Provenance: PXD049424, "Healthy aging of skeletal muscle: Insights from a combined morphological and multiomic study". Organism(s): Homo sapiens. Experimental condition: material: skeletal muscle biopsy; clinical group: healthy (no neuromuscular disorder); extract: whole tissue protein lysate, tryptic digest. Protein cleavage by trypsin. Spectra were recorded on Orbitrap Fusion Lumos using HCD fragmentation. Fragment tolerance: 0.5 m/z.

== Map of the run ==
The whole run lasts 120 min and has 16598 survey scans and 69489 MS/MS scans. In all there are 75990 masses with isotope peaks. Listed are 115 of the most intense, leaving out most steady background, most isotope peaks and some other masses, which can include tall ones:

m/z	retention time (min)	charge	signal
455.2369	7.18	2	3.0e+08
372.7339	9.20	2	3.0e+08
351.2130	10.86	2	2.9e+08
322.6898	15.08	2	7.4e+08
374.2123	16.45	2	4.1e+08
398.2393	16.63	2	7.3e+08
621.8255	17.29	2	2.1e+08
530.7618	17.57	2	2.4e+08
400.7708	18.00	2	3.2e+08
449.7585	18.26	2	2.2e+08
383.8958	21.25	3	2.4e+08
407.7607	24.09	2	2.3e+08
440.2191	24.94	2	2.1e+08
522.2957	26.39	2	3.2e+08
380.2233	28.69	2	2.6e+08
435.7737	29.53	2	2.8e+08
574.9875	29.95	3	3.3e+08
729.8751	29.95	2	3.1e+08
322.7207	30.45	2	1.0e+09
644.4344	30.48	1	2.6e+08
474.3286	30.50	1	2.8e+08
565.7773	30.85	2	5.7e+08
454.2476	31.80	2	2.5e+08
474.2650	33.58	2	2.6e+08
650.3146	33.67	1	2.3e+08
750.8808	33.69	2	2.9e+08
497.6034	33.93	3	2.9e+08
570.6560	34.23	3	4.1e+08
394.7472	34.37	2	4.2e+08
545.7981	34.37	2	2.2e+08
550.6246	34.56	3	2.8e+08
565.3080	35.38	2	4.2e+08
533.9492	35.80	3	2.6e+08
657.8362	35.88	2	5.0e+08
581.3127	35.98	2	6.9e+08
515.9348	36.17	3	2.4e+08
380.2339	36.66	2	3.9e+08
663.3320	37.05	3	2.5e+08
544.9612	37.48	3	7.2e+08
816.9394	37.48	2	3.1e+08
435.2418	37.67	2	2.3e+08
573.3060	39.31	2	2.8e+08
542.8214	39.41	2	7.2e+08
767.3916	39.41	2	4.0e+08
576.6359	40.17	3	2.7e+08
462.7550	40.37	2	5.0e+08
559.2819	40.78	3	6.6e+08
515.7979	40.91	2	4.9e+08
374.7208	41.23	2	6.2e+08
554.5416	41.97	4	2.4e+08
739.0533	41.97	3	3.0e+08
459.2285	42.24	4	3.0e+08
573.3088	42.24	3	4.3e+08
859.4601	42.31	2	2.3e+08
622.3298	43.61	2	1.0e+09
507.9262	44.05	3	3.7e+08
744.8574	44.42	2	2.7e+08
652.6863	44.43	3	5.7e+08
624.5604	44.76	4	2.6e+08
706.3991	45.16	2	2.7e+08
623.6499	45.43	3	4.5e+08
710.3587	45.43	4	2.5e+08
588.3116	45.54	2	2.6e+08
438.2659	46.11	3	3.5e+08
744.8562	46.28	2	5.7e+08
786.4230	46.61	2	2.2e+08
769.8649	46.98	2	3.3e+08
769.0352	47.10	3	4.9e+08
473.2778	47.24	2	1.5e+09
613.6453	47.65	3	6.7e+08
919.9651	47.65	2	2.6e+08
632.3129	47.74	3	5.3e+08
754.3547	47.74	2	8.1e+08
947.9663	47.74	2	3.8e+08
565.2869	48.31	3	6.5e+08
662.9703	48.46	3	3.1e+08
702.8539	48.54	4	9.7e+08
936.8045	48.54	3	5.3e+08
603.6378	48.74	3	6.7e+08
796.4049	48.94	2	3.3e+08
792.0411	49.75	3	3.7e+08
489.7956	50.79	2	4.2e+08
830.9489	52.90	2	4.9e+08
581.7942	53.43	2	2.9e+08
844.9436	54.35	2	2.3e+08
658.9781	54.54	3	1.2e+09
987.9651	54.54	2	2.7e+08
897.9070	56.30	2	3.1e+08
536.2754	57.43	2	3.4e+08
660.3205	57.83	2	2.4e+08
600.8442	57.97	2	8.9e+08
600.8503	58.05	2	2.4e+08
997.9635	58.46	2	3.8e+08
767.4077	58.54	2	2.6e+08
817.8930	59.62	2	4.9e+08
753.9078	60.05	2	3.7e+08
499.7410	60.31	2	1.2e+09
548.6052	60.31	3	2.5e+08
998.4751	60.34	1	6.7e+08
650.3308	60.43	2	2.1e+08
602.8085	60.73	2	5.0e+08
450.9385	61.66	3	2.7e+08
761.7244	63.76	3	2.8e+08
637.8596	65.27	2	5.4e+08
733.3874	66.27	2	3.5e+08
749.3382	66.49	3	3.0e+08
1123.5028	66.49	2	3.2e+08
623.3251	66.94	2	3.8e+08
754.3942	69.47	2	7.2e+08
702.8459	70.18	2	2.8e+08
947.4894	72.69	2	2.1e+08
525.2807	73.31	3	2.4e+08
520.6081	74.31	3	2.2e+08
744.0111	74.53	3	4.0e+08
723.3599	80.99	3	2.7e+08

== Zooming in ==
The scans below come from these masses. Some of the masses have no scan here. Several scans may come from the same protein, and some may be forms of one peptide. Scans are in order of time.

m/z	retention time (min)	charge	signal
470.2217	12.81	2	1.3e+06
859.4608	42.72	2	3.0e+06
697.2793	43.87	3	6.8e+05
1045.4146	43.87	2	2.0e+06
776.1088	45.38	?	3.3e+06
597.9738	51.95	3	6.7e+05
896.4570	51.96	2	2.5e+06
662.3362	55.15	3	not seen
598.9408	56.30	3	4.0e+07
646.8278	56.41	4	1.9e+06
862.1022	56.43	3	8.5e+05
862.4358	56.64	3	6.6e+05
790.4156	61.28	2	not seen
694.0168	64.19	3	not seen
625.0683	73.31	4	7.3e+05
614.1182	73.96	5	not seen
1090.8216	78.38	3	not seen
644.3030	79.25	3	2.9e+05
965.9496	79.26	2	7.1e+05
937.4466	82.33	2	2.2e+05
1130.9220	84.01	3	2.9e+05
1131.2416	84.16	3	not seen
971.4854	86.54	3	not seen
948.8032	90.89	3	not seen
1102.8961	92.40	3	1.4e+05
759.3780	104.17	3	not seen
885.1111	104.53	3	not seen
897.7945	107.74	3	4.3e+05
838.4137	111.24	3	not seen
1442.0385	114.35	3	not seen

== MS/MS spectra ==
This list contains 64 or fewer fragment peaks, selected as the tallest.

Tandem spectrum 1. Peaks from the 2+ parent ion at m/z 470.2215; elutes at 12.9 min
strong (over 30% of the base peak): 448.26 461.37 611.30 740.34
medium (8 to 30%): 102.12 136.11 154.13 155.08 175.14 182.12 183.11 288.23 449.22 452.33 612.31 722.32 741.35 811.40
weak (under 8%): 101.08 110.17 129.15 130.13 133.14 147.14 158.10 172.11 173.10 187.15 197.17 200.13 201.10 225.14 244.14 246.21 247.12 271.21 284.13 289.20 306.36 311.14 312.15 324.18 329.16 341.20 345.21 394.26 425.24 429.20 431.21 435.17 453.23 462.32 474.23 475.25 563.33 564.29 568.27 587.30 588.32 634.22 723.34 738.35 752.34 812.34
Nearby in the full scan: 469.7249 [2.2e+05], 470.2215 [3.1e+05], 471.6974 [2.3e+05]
Ranking:
1. QAEYC(cam)IR: 99%
Explained peaks:
ion	m/z
y1	175.14
y2	288.23
y3	448.26
y4	611.30
y5	740.34
y6	811.40
b2	200.13
b3	329.16
y1-NH3	158.10
y2-NH3	271.21
y3-NH3	431.21
y5-H2O	722.32
b2-H2O	182.12
b2-NH3	183.11
b3-H2O	311.14
b3-NH3	312.15
b4-H2O	474.23
b5-H2O	634.22
a1	101.08
a2	172.11
precursor-H2O^2+	461.37
Imm-Y	136.11
y3 13C	449.22
y4 13C	612.31
y5 13C	741.35
y6 13C	812.34

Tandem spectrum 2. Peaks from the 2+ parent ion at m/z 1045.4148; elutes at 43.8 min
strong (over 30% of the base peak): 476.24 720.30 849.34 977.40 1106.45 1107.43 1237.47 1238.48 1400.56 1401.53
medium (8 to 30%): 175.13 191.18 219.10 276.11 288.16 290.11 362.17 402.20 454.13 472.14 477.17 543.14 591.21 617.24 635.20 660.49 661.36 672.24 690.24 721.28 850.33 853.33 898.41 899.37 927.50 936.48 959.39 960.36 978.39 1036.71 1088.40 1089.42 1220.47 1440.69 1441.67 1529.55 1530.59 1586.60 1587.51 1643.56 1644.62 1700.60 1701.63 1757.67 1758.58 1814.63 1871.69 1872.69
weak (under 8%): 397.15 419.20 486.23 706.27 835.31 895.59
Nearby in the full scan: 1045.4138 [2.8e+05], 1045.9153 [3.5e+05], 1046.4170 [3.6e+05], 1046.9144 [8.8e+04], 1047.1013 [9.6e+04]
Ranking:
1. FAGGGGGGEYMEQEEDWDR: 99%
Explained peaks:
ion	m/z
y1	175.13
y2	290.11
y3	476.24
y4	591.21
y5	720.30
y6	849.34
y7	977.40
y8	1106.45
y9	1237.47
y10	1400.56
y11	1529.55
y12	1586.60
y13	1643.56
y14	1700.60
y15	1757.67
y16	1814.63
y17	1871.69
y17^2+	936.48
b2	219.10
b3	276.11
b9	690.24
b10	853.33
y7-H2O	959.39
y7-NH3	960.36
y8-H2O	1088.40
y9-NH3	1220.47
y17-H2O^2+	927.50
b7-H2O	486.23
b8-H2O	543.14
b9-H2O	672.24
b10-H2O	835.31
a2	191.18
a5	362.17
a6	419.20
precursor-H2O^2+	1036.71
y3 13C	477.17
y5 13C	721.28
y6 13C	850.33
y7 13C	978.39
y8 13C	1107.43
y9 13C	1238.48
y10 13C	1401.53
y11 13C	1530.59
y12 13C	1587.51
y13 13C	1644.62
y14 13C	1701.63
y15 13C	1758.58
y17 13C	1872.69

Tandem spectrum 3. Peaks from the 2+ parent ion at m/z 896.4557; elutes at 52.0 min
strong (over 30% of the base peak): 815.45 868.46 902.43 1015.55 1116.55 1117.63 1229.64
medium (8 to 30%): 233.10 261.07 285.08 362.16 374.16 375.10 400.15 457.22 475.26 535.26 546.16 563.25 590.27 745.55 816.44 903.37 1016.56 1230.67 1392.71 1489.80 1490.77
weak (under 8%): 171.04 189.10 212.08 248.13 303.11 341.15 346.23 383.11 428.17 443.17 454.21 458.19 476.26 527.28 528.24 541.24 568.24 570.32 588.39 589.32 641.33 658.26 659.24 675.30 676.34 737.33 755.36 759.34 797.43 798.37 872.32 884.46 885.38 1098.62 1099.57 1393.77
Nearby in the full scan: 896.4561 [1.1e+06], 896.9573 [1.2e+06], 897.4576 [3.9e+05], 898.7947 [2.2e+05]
Ranking:
1. STNPYITLSPQDINTK: 99%
Explained peaks:
ion	m/z
y2	248.13
y3	362.16
y4	475.26
y5	590.27
y7	815.45
y8	902.43
y9	1015.55
y10	1116.55
y11	1229.64
y12	1392.71
y13	1489.80
y13^2+	745.55
b2	189.10
b3	303.11
b4	400.15
b5	563.25
b6	676.34
y4-H2O	457.22
y7-H2O	797.43
y7-NH3	798.37
y8-H2O	884.46
y10-H2O	1098.62
b2-H2O	171.04
b3-H2O	285.08
b4-NH3	383.11
b5-NH3	546.16
b6-H2O	658.26
b7-H2O	759.34
a5	535.26
y4 13C	476.26
y7 13C	816.44
y8 13C	903.37
y9 13C	1016.56
y10 13C	1117.63
y11 13C	1230.67
y12 13C	1393.77
y13 13C	1490.77

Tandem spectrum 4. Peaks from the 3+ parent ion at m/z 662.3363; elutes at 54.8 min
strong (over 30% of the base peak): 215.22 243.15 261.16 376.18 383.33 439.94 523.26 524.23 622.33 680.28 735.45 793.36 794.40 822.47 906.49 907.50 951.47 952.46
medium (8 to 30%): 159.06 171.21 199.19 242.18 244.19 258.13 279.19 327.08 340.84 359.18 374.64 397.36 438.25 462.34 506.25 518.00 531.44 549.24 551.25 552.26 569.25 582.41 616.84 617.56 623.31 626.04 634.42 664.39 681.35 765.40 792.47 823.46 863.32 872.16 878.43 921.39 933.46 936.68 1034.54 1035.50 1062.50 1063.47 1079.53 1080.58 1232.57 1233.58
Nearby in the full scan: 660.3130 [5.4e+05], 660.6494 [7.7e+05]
Ranking:
1. LEGDHQLLQESLVFDNK: 99%
Explained peaks:
ion	m/z
y2	261.16
y3	376.18
y4	523.26
y5	622.33
y6	735.45
y7	822.47
y8	951.47
y9	1079.53
y15^2+	872.16
y16^2+	936.68
b2	243.15
b6	680.28
b6^2+	340.84
b7	793.36
b7^2+	397.36
b8	906.49
b9	1034.54
b9^2+	518.00
b10^2+	582.41
b11^2+	626.04
y3-NH3	359.18
y4-NH3	506.25
y8-H2O	933.46
y9-NH3	1062.50
y9-H2O^2+	531.44
b11-H2O	1232.57
b11-H2O^2+	616.84
a2	215.22
a7	765.40
y4 13C	524.23
y5 13C	623.31
b6 13C	681.35
b7 13C	794.40
y7 13C	823.46
b8 13C	907.50
y8 13C	952.46
b9 13C	1035.50
y9-NH3 13C	1063.47
y9 13C	1080.58
b11-H2O 13C	1233.58

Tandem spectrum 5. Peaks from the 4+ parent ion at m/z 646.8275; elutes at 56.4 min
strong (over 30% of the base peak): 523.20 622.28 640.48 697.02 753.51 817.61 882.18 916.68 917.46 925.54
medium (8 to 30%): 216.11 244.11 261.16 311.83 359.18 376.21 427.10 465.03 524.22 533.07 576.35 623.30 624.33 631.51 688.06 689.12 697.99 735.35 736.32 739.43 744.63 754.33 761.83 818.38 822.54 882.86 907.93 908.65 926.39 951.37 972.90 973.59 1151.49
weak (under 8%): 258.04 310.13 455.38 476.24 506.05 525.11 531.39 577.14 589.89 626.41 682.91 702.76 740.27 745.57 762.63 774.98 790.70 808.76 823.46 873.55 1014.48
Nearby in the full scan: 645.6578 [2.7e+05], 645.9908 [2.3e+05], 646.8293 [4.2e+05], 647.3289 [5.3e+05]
Compared with scan 4, the neutral mass is about 599.29 Da heavier. The peaks in common include that scan's y2, y3, y4, y5, y6 and y8. Moved by the same mass, divided by the ion's charge: that scan's b6^2+ to 640.48 (b11^2+ here), b7^2+ to 697.02 (b12^2+ here), b9^2+ to 817.61 (b14^2+ here), b10^2+ to 882.18 (b15^2+ here), b11^2+ to 925.54 (b16^2+ here).
Ranking:
1. TNIDRLEGDHQLLQESLVFDNK: 90%
Explained peaks:
ion	m/z
y2	261.16
y3	376.21
y4	523.20
y5	622.28
y5^2+	311.83
y6	735.35
y8	951.37
y8^2+	476.24
y20^3+	790.70
b2	216.11
b9	1014.48
b10	1151.49
b10^2+	576.35
b11^2+	640.48
b12^2+	697.02
b12^3+	465.03
b13^2+	753.51
b14^2+	817.61
b15^2+	882.18
b16^2+	925.54
y2-NH3	244.11
b4-NH3	427.10
b11-H2O^2+	631.51
b16-H2O^2+	916.68
y3-NH3 or y6-H2O^2+	359.18
b12-H2O^2+ or b18^3+	688.06
y4 13C	524.22
y5 13C	623.30
y6 13C	736.32

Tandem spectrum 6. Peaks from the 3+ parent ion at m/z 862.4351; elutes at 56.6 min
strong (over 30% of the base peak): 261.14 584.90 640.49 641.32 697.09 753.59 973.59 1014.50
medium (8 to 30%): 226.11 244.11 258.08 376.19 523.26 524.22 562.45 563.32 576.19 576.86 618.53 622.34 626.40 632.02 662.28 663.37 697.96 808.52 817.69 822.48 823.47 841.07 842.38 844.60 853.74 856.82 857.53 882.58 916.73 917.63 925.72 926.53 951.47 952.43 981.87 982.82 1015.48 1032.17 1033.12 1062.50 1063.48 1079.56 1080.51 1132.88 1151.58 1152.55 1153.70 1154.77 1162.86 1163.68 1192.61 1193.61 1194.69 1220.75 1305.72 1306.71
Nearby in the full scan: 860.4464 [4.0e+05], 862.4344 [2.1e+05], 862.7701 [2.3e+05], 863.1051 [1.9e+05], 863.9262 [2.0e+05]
Compared with scan 5, this peptide measures about 1.00 Da heavier. Recurring here: scan 5's b12^2+, b13^2+, b15^2+, y2, y3, y4, y5 and y8.
Ranking:
1. TNIDRLEGDHQLLQ(deam)ESLVFDNK: 65%
2. TNIDRLEGDHQ(deam)LLQESLVFDNK: 10%
3. TNIDRLEGDHQLLQESLVFDNK at M+1: 10%
Explained peaks (best match):
ion	m/z
y2	261.14
y3	376.19
y4	523.26
y5	622.34
y7	822.48
y8	951.47
y9	1080.51
y10	1193.61
y11	1306.71
b7	842.38
b9	1014.50
b10	1151.58
b11^2+	640.49
b12^2+	697.09
b13^2+	753.59
b15^2+	882.58
b17^2+	982.82
b18^2+	1032.17
y2-NH3	244.11
b17-H2O^2+	973.59
y9-H2O or y18-H2O^2+	1062.50
y7 13C	823.47
y8 13C	952.43
b9 13C	1015.48
b10 13C	1152.55
y10 13C	1194.69

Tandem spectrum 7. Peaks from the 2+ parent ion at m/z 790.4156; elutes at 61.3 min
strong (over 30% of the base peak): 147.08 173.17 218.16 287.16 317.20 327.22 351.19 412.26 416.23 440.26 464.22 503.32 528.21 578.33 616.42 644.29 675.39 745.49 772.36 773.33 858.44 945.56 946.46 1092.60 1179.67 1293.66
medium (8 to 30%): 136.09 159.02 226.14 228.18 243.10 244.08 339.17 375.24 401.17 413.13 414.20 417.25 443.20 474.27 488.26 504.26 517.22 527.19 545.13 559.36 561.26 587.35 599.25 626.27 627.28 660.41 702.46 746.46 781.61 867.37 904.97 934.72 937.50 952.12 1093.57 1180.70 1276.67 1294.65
Ranking:
1. TGQNSFSLELSVVAK: 90%
Explained peaks:
ion	m/z
y1	147.08
y2	218.16
y3	317.20
y4	416.23
y5	503.32
y6	616.42
y7	745.49
y8	858.44
y9	945.56
y10	1092.60
y11	1179.67
y12	1293.66
b2	159.02
b3	287.16
b4	401.17
b5	488.26
y12-NH3	1276.67
precursor-H2O^2+	781.61
y5 13C	504.26
y7 13C	746.46
y9 13C	946.46
y10 13C	1093.57
y11 13C	1180.70
y12 13C	1294.65

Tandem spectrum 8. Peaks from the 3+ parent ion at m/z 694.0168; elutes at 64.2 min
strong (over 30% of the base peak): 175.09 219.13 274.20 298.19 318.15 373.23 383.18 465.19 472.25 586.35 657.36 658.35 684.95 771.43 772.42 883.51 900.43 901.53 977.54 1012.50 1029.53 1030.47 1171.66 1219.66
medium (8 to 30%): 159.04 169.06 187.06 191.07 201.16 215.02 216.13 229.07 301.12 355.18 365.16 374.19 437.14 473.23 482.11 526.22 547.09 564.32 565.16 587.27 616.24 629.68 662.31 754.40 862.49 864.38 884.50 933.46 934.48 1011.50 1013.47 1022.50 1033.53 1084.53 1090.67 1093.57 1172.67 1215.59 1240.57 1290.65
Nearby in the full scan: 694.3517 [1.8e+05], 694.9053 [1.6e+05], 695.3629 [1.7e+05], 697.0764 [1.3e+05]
Ranking:
1. FAVFVN(deam)GESVEENANVVVR: 70%
2. FAVFVNGESVEEN(deam)ANVVVR: 15%
3. FAVFVNGESVEENAN(deam)VVVR: 5%
Localization is not certain.
Explained peaks (best match):
ion	m/z
y1	175.09
y2	274.20
y3	373.23
y3^2+	187.06
y4	472.25
y5	586.35
y6	657.36
y7	771.43
y8	900.43
y9	1029.53
y11	1215.59
b2	219.13
b3	318.15
b4	465.19
b5	564.32
b10^2+	526.22
y3-H2O	355.18
y7-NH3	754.40
y9-H2O	1011.50
b2-H2O	201.16
b6-NH3	662.31
a2	191.07
y3 13C	374.19
y4 13C	473.23
y5 13C	587.27
y7 13C	772.42
y8 13C	901.53
y9 13C	1030.47

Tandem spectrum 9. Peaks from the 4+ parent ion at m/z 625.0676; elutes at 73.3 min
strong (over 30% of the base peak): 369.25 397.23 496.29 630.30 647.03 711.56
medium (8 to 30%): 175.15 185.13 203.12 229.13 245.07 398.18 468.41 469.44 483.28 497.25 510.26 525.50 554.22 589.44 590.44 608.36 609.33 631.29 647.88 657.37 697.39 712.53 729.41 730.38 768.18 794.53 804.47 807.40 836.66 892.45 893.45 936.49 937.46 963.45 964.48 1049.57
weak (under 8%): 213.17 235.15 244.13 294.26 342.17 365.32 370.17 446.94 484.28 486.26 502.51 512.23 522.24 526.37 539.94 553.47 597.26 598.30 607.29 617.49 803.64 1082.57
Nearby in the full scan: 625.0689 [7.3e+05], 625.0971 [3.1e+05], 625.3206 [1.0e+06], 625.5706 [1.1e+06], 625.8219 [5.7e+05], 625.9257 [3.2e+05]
Ranking:
1. PELRPDVELGADELAYVFNGHR: 99%
Explained peaks:
ion	m/z
y1	175.15
y3	369.25
y3^2+	185.13
y4	483.28
y5	630.30
y6	729.41
y6^2+	365.32
y7	892.45
y7^2+	446.94
y8	963.45
b4	496.29
b7	807.40
b8	936.49
b9	1049.57
b9^2+	525.50
b11^2+	589.44
b12^2+	647.03
b13^2+	711.56
b14^2+	768.18
b15^2+	803.64
y2-H2O	294.26
b15-H2O^2+	794.53
y3 13C	370.17
b4 13C	497.25
y5 13C	631.29
y6 13C	730.38
y7 13C	893.45
b8 13C	937.46
y8 13C	964.48

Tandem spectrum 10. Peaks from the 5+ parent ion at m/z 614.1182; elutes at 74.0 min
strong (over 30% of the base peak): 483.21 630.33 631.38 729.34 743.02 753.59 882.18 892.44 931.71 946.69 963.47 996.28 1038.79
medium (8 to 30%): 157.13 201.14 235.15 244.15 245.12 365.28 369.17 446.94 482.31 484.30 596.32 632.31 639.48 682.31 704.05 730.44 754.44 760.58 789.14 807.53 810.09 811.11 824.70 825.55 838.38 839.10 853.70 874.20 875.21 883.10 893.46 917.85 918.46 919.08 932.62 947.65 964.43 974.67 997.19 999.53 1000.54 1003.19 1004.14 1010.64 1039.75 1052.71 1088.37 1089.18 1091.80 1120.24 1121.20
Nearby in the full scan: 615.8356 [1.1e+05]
Relative to scan 9, this peptide measures about 569.31 Da heavier. Shared peaks include scan 9's y3, y4, y5, y6, y6^2+, y7 and y8. Moved by the same mass, divided by the ion's charge: that scan's b9^2+ to 810.09 (b14^2+ here), b11^2+ to 874.20 (b16^2+ here), b12^2+ to 931.71 (b17^2+ here), b13^2+ to 996.28 (b18^2+ here), b14^2+ to 1052.71 (b19^2+ here).
Ranking:
1. VGWARPELRPDVELGADELAYVFNGHR: 99%
Explained peaks:
ion	m/z
y3	369.17
y4	483.21
y5	630.33
y6	729.34
y6^2+	365.28
y7	892.44
y8	963.47
y8^2+	482.31
b11^2+	639.48
b13^2+	753.59
b14^2+	810.09
b15^2+	838.38
b16^2+	874.20
b17^2+	931.71
b18^2+	996.28
b19^2+	1052.71
b20^2+	1088.37
b2 or y1-H2O	157.13
y4 13C	484.30
y5 13C	631.38
y6 13C	730.44
y7 13C	893.46
y8 13C	964.43

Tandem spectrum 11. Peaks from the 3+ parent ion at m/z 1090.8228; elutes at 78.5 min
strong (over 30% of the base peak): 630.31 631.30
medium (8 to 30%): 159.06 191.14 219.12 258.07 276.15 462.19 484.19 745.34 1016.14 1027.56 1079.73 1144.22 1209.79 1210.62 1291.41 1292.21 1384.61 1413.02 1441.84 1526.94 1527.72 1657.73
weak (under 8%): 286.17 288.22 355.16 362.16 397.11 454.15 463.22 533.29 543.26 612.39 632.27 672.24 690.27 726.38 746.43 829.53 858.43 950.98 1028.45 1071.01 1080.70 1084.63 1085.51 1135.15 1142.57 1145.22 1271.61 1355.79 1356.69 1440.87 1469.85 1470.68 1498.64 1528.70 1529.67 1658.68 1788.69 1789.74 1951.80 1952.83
Relative to scan 2, this peptide measures about 1180.63 Da heavier. The peaks in common include that scan's b2 and b9. Moved by the same mass, divided by the ion's charge: scan 2's y17^2+ to 1526.94 (y27^2+ here).
Ranking:
1. FAGGGGGGEYMEQEEDWDRDLLLDPAWEK: 90%
Explained peaks:
ion	m/z
y3	462.19
y4	533.29
y5	630.31
y6	745.34
y7	858.43
y9	1084.63
y15^2+	950.98
y17^2+	1079.73
y18^2+	1144.22
y19^2+	1209.79
y20^2+	1291.41
y22^2+	1384.61
y23^2+	1413.02
y25^2+	1469.85
y27^2+	1526.94
b2	219.12
b9	690.27
y5-H2O	612.39
y18-H2O^2+	1135.15
b8-H2O	543.26
b9-H2O	672.24
b19-H2O^2+	1027.56
a2	191.14
a5	362.16
b3-H2O or y2-H2O	258.07
y2 or b3	276.15
Imm-W	159.06
y3 13C	463.22
y5 13C	631.30
y6 13C	746.43

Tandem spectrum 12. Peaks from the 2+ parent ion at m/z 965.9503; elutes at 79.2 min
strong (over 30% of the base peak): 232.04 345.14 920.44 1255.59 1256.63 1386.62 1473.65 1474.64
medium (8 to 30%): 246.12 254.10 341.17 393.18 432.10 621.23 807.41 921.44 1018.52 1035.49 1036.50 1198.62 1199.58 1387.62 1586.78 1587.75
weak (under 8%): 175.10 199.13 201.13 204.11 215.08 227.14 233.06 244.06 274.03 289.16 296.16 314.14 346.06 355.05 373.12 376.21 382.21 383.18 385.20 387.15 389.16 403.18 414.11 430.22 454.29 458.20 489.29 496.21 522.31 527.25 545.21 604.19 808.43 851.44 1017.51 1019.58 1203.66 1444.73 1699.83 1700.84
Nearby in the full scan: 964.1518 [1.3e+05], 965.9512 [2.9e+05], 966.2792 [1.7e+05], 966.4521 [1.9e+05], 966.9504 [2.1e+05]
Ranking:
1. AC(cam)LISMGYDLGEVEFAR: 90%
Explained peaks:
ion	m/z
y1	175.10
y2	246.12
y3	393.18
y4	522.31
y5	621.23
y7	807.41
y8	920.44
y9	1035.49
y10	1198.62
y11	1255.59
y12	1386.62
y13	1473.65
y14	1586.78
y15	1699.83
b2	232.04
b3	345.14
b4	458.20
b5	545.21
y3-NH3	376.21
y9-H2O	1017.51
y9-NH3	1018.52
b2-NH3	215.08
b5-H2O	527.25
a2	204.11
a4	430.22
y7 13C	808.43
y8 13C	921.44
y9-NH3 13C	1019.58
y9 13C	1036.50
y10 13C	1199.58
y11 13C	1256.63
y12 13C	1387.62
y13 13C	1474.64
y14 13C	1587.75
y15 13C	1700.84

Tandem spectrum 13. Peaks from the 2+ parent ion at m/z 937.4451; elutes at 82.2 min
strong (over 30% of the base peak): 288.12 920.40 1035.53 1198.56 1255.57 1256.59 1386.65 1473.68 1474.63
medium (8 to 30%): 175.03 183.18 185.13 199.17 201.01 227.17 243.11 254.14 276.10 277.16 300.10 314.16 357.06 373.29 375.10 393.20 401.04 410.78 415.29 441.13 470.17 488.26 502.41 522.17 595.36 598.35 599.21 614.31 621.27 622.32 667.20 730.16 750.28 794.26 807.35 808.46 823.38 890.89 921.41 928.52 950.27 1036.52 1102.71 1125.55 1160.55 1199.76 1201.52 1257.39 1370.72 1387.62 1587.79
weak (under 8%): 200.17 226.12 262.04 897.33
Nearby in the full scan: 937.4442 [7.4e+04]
Relative to scan 12, this peptide measures about 57.01 Da lighter. The peaks in common include that scan's y5, y7, y8, y9, y10, y11, y12 and y13. Moved by the same mass: that scan's b3 to 288.12, b5 to 488.26.
Ranking:
1. ACLISMGYDLGEVEFAR: 99%
Explained peaks:
ion	m/z
y3	393.20
y4	522.17
y5	621.27
y6	750.28
y7	807.35
y8	920.40
y9	1035.53
y10	1198.56
y11	1255.57
y12	1386.65
y13	1473.68
b3	288.12
b5	488.26
y3-H2O	375.10
b5-H2O	470.17
a4	373.29
b2 or y1	175.03
precursor-H2O^2+	928.52
y7 13C	808.46
y8 13C	921.41
y9 13C	1036.52
y10 13C	1199.76
y11 13C	1256.59
y12 13C	1387.62
y13 13C	1474.63

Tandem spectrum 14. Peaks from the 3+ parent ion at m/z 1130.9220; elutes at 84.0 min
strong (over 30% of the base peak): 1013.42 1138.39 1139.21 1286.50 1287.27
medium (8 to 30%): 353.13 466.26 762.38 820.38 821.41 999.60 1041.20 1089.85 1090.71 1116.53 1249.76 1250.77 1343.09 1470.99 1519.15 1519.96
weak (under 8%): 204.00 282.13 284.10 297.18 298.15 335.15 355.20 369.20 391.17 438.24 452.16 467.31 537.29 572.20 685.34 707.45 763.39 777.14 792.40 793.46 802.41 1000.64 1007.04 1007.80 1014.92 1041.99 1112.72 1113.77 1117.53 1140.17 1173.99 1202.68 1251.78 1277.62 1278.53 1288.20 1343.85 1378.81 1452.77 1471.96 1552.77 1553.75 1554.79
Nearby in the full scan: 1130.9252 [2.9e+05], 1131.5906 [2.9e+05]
Ranking:
1. GPEAPPSALPAGAPPPC(cam)TAVTSDHLNSLLGNILR: 90%
Explained peaks:
ion	m/z
y5	572.20
y6	685.34
y9	999.60
y10	1112.72
y11	1249.76
y14	1552.77
y19^2+	1041.20
y20^2+	1089.85
y21^2+	1138.39
y25^2+	1286.50
y26^2+	1343.09
y30^2+	1519.15
b3	284.10
b4	355.20
b5	452.16
b8	707.45
b9	820.38
b13	1116.53
b9-H2O	802.41
a9	792.40
b9 13C	821.41
y9 13C	1000.64
b13 13C	1117.53
y11 13C	1250.77
y14 13C	1553.75

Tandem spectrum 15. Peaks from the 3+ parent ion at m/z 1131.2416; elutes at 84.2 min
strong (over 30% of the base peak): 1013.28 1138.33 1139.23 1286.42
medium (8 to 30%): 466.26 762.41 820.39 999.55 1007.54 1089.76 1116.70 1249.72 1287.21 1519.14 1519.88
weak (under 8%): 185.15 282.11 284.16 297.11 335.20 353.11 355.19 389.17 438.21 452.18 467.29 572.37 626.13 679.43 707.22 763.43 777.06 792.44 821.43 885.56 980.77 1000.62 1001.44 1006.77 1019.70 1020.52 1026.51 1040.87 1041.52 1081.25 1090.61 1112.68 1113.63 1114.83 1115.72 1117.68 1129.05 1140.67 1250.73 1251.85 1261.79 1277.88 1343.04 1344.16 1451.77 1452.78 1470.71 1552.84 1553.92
Compared with scan 14, this peptide measures about 0.96 Da heavier. Shared peaks include scan 14's b9, b13, y5, y19^2+, y20^2+, y21^2+, y25^2+ and y30^2+.
Ranking:
1. GPEAPPSALPAGAPPPC(cam)TAVTSDHLN(deam)SLLGNILR: 65%
Explained peaks:
ion	m/z
y5	572.37
y8	885.56
y10	1113.63
y19^2+	1041.52
y20^2+	1089.76
y21^2+	1138.33
y25^2+	1286.42
y29^2+	1470.71
y30^2+	1519.14
y30^3+	1013.28
b3	284.16
b4	355.19
b5	452.18
b8	707.22
b9	820.39
b13	1116.70
b32^2+	1552.84
y30-H2O^3+ or y30-NH3^3+	1007.54
b9 13C	821.43
b13 13C	1117.68

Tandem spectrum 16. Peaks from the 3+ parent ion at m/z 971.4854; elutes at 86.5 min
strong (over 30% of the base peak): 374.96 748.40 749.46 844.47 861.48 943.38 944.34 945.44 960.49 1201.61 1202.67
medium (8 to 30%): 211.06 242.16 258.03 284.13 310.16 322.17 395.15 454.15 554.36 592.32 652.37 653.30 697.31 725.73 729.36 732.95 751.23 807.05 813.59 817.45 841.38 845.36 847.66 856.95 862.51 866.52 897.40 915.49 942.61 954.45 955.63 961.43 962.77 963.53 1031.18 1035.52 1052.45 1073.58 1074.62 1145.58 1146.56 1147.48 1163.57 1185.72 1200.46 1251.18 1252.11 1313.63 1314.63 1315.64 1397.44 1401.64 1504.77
Ranking:
1. C(pyrocam)LSHTDFVPC(cam)PVDTVQIVLPPHLER: 65%
Explained peaks:
ion	m/z
y4	554.36
y6	748.40
y6^2+	374.96
y7	861.48
y8	960.49
y9	1073.58
y10	1201.61
y12	1401.64
y18^2+	1035.52
b6	697.31
b8	943.38
b10	1200.46
b14^2+	807.05
y8-H2O	942.61
b7 or y7-NH3	844.47
y6 13C	749.46
y7 13C	862.51
b8 13C	944.34
y8 13C	961.43
y10 13C	1202.67

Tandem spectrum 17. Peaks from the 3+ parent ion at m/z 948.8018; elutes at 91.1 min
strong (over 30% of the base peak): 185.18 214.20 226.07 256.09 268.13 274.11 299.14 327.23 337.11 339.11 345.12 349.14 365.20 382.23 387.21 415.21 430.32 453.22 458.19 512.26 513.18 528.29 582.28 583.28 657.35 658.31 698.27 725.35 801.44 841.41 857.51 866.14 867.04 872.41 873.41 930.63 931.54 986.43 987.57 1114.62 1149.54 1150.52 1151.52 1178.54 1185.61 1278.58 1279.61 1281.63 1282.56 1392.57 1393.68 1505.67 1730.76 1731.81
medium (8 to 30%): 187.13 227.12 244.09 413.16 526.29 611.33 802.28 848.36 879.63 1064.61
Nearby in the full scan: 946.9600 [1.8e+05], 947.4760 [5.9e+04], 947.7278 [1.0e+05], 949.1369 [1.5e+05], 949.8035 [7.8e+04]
Ranking:
1. LAAAMPVAFLEPQLNEYNACSVYTTK: 99%
Explained peaks:
ion	m/z
y3	349.14
y4	512.26
y5	611.33
y6	698.27
y7	801.44
y9	986.43
y10	1149.54
y11	1278.58
y12	1392.57
y13	1505.67
y15	1730.76
y15^2+	866.14
y16^2+	930.63
b2	185.18
b3	256.09
b4	327.23
b5	458.19
b8	725.35
b11	1114.62
b16^2+	848.36
y8 or b9	872.41
y4 13C	513.18
y7 13C	802.28
y9 13C	987.57
y10 13C	1150.52
y11 13C	1279.61
y12 13C	1393.68
y15 13C	1731.81

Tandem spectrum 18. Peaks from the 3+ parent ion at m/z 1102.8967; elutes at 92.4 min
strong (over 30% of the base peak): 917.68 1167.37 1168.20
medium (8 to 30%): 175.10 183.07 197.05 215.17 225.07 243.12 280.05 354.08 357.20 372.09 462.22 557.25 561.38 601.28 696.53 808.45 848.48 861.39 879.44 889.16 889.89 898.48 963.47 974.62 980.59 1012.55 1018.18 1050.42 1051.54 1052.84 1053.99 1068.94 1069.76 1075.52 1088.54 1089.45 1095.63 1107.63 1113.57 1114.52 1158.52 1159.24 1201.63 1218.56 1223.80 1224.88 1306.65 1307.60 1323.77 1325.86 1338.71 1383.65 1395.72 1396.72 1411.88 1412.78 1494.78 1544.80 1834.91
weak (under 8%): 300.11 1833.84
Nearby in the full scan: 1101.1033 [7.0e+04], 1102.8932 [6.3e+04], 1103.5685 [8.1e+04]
Ranking:
1. EIEIGDGFLPVCSLGPGQVGHLNLGQDVSSLR: 99%
Explained peaks:
ion	m/z
y1	175.10
y4	462.22
y5	561.38
y10	1088.54
y11	1201.63
y11^2+	601.28
y12	1338.71
y13	1395.72
y14	1494.78
y17^2+	889.16
y18	1833.84
y18^2+	917.68
y21^2+	1068.94
y26^2+	1325.86
y27^2+	1383.65
y28^2+	1411.88
b2	243.12
b3	372.09
y3-H2O	357.20
b2-H2O	225.07
b3-H2O	354.08
a2	215.17
y8 or b8	861.39
y23^2+ or b23^2+	1167.37
y24^2+ or b24^2+	1223.80
y10 13C	1089.45
y13 13C	1396.72
y18 13C	1834.91

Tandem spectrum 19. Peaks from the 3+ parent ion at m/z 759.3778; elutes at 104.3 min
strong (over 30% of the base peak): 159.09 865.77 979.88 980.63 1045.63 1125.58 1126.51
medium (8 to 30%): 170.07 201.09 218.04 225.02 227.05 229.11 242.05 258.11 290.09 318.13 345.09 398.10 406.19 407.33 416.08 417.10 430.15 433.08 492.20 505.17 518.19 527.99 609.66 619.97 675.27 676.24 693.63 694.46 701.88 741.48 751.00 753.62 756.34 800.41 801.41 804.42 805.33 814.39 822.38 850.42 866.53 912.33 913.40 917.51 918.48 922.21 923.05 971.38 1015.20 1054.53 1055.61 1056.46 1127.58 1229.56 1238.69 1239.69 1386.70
Ranking:
1. WMDISQEFIAHLEAVVSSGR at M+1: 60%
2. WMDISQ(deam)EFIAHLEAVVSSGR: 20%
Deamidation and a 13C precursor both add about 1 Da.
Explained peaks (best match):
ion	m/z
y4	406.19
y5	505.17
y7	675.27
y8	804.42
y9	917.51
y10	1054.53
y10^2+	527.99
y11	1125.58
y12	1238.69
y12^2+	619.97
y13^2+	693.63
y15^2+	822.38
y16^2+	865.77
y17^2+	922.21
y18^2+	979.88
b2	318.13
b3	433.08
a2	290.09
a4	518.19
Imm-W	159.09
y7 13C	676.24
y8 13C	805.33
y9 13C	918.48
y10 13C	1055.61
y12 13C	1239.69

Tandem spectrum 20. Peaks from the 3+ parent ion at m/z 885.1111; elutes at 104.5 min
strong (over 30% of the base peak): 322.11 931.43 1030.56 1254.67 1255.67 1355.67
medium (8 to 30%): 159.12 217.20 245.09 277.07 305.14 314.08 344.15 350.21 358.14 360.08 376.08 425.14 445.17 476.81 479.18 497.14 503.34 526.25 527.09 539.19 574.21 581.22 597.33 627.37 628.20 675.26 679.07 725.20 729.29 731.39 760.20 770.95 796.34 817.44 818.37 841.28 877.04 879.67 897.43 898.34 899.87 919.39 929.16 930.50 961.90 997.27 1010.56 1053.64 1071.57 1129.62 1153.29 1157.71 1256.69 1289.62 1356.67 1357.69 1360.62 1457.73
Ranking:
1. WYFEVMVDEVTPFLTAQATHLR: 99%
Explained peaks:
ion	m/z
y3	425.14
y4	526.25
y5	597.33
y7	796.34
y8	897.43
y9	1010.56
y10	1157.71
y11	1254.67
y12	1355.67
b2	350.21
b3	497.14
b3-H2O	479.18
a2	322.11
b5 or y6	725.20
Imm-W	159.12
y8 13C	898.34
y11 13C	1255.67
y12 13C	1356.67

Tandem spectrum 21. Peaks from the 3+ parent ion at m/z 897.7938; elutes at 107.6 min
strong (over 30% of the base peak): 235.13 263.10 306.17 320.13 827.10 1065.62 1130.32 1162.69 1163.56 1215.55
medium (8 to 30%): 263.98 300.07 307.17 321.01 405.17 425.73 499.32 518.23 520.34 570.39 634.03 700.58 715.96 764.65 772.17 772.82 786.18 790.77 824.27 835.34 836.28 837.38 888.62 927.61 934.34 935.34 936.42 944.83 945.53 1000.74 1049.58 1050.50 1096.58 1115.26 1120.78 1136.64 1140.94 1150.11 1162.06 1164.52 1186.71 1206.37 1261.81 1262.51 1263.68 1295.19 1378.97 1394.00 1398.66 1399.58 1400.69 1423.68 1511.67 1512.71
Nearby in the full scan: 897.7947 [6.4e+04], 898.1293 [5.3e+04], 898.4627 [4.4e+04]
Ranking:
1. VYGIEN(deam)QDFLLHVLDVGFLPDMR: 55%
2. VYGIENQ(deam)DFLLHVLDVGFLPDMR: 30%
Localization is not certain.
Explained peaks (best match):
ion	m/z
y2	306.17
y4	518.23
y7	835.34
y8	934.34
y9	1049.58
y10	1162.69
y12	1398.66
y18^2+	1065.62
y19^2+	1130.32
y20^2+	1186.71
y21^2+	1215.55
b2	263.10
b3	320.13
b12^2+	715.96
a2	235.13
y13 or b13-H2O	1511.67
y9 13C	1050.50
y10 13C	1163.56

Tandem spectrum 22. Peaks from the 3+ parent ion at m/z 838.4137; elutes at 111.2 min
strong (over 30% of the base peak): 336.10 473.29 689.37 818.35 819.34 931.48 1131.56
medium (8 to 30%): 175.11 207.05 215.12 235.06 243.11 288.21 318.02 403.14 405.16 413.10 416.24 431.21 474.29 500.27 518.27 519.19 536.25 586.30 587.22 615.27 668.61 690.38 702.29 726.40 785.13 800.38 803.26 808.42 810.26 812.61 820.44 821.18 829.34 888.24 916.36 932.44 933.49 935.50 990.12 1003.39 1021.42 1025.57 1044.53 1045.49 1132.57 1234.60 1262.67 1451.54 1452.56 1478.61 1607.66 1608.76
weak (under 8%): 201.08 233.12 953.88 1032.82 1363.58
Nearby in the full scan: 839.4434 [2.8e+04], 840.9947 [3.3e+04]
Ranking:
1. AYTISPSSVEDTMSLLECLGQIR: 99%
Explained peaks:
ion	m/z
y1	175.11
y2	288.21
y3	416.24
y4	473.29
y5	586.30
y6	689.37
y7	818.35
y8	931.48
y9	1044.53
y10	1131.56
y11	1262.67
y12	1363.58
y13	1478.61
y14	1607.66
y19^2+	1032.82
b2	235.06
b3	336.10
b5	536.25
b19^2+	1021.42
y7-H2O	800.38
b3-H2O	318.02
b4-H2O	431.21
b6-H2O	615.27
b7-H2O	702.29
b14-H2O^2+	726.40
a2	207.05
b5-H2O or b10^2+	518.27
y4 13C	474.29
y5 13C	587.22
y6 13C	690.38
y7 13C	819.34
y8 13C	932.44
y10 13C	1132.57
y14 13C	1608.76

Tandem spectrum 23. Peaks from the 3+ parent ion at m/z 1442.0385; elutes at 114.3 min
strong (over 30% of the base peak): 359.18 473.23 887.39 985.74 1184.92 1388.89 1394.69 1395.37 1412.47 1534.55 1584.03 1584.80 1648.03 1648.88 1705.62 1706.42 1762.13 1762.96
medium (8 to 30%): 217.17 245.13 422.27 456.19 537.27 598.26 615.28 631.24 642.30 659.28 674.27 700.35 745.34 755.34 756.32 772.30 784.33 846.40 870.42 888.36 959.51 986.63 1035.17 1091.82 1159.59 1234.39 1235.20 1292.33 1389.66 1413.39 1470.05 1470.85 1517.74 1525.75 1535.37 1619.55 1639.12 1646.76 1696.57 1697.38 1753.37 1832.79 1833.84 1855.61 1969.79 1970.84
Ranking:
1. AAPFNNWLDGAVEDLQDVWLVHSVEETQSLLTAHDQFK at M+1: 75%
2. AAPFNNWLDGAVEDLQ(deam)DVWLVHSVEETQSLLTAHDQFK: 5%
Explained peaks (best match):
ion	m/z
y3	422.27
y4	537.27
y5	674.27
y6	745.34
y7	846.40
y8	959.51
y10	1159.59
y12	1388.89
y13	1517.74
y14	1646.76
y16	1832.79
y17	1969.79
y17^2+	985.74
y18^2+	1035.17
y19^2+	1091.82
y20^2+	1184.92
y21^2+	1234.39
y24^2+	1412.47
y25^2+	1470.05
y26^2+	1534.55
y27^2+	1584.03
y28^2+	1619.55
y29^2+	1648.03
y30^2+	1705.62
y31^2+	1762.13
b6	615.28
b6-NH3	598.26
b7-NH3	784.33
a4	359.18
a5	473.23
y36^3+ or b25-H2O^2+	1394.69
y16 13C	1833.84
y17 13C	1970.84

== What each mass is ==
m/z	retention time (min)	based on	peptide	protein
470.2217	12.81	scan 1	QAEYC(cam)IR	ACTN3
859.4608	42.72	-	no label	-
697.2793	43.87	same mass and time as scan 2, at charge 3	FAGGGGGGEYMEQEEDWDR	ACTN3
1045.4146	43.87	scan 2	FAGGGGGGEYMEQEEDWDR	ACTN3
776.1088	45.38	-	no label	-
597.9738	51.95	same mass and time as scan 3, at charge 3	STNPYITLSPQDINTK	ACTN3
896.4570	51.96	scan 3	STNPYITLSPQDINTK	ACTN3
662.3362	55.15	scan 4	LEGDHQLLQESLVFDNK	ACTN3
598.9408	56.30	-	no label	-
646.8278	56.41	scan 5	TNIDRLEGDHQLLQESLVFDNK	ACTN3
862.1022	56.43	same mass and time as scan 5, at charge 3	TNIDRLEGDHQLLQESLVFDNK	ACTN3
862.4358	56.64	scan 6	TNIDRLEGDHQLLQ(deam)ESLVFDNK (modification uncertain)	ACTN3
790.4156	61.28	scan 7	TGQNSFSLELSVVAK	MYPN
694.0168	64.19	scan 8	FAVFVN(deam)GESVEENANVVVR (site uncertain)	RYR1
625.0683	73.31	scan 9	PELRPDVELGADELAYVFNGHR	RYR1
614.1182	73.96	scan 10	VGWARPELRPDVELGADELAYVFNGHR	RYR1
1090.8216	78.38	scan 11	FAGGGGGGEYMEQEEDWDRDLLLDPAWEK	ACTN3
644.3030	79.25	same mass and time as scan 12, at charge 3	AC(cam)LISMGYDLGEVEFAR	ACTN3
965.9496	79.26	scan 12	AC(cam)LISMGYDLGEVEFAR	ACTN3
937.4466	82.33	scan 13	ACLISMGYDLGEVEFAR	ACTN3
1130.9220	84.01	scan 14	GPEAPPSALPAGAPPPC(cam)TAVTSDHLNSLLGNILR	RYR1
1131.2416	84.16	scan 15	GPEAPPSALPAGAPPPC(cam)TAVTSDHLN(deam)SLLGNILR (uncertain)	RYR1, if the peptide is right
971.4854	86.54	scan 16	C(pyrocam)LSHTDFVPC(cam)PVDTVQIVLPPHLER (uncertain)	RYR1, if the peptide is right
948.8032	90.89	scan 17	LAAAMPVAFLEPQLNEYNACSVYTTK	RYR1
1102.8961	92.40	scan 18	EIEIGDGFLPVCSLGPGQVGHLNLGQDVSSLR	RYR1
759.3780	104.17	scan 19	WMDISQEFIAHLEAVVSSGR at M+1 (uncertain)	RYR1
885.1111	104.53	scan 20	WYFEVMVDEVTPFLTAQATHLR	RYR1
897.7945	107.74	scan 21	VYGIEN(deam)QDFLLHVLDVGFLPDMR (site uncertain)	RYR1
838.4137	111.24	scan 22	AYTISPSSVEDTMSLLECLGQIR	RYR1
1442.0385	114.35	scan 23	AAPFNNWLDGAVEDLQDVWLVHSVEETQSLLTAHDQFK at M+1 (uncertain)	ACTN3, if the peptide is right

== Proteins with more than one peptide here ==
- Scans 1, 2, 3, 4, 5, 6, 11, 12 and 13: 7 peptides of Alpha-actinin-3 (ACTN3, Q08043). These scans cover residues 17-45, 602-617, 697-718, 787-803 and 865-871 of its 901 residues. Scan 23 may belong here too.
- Scans 8, 9, 10, 14, 17, 18, 19, 20, 21 and 22: 10 peptides of Ryanodine receptor 1 (RYR1, P21817). These scans cover residues 661-682, 1101-1127, 1180-1211, 2141-2163, 2337-2355, 2509-2531, 2966-2985, 3197-3222 and 3288-3321 of its 5038 residues. Scans 15 and 16 may belong here too.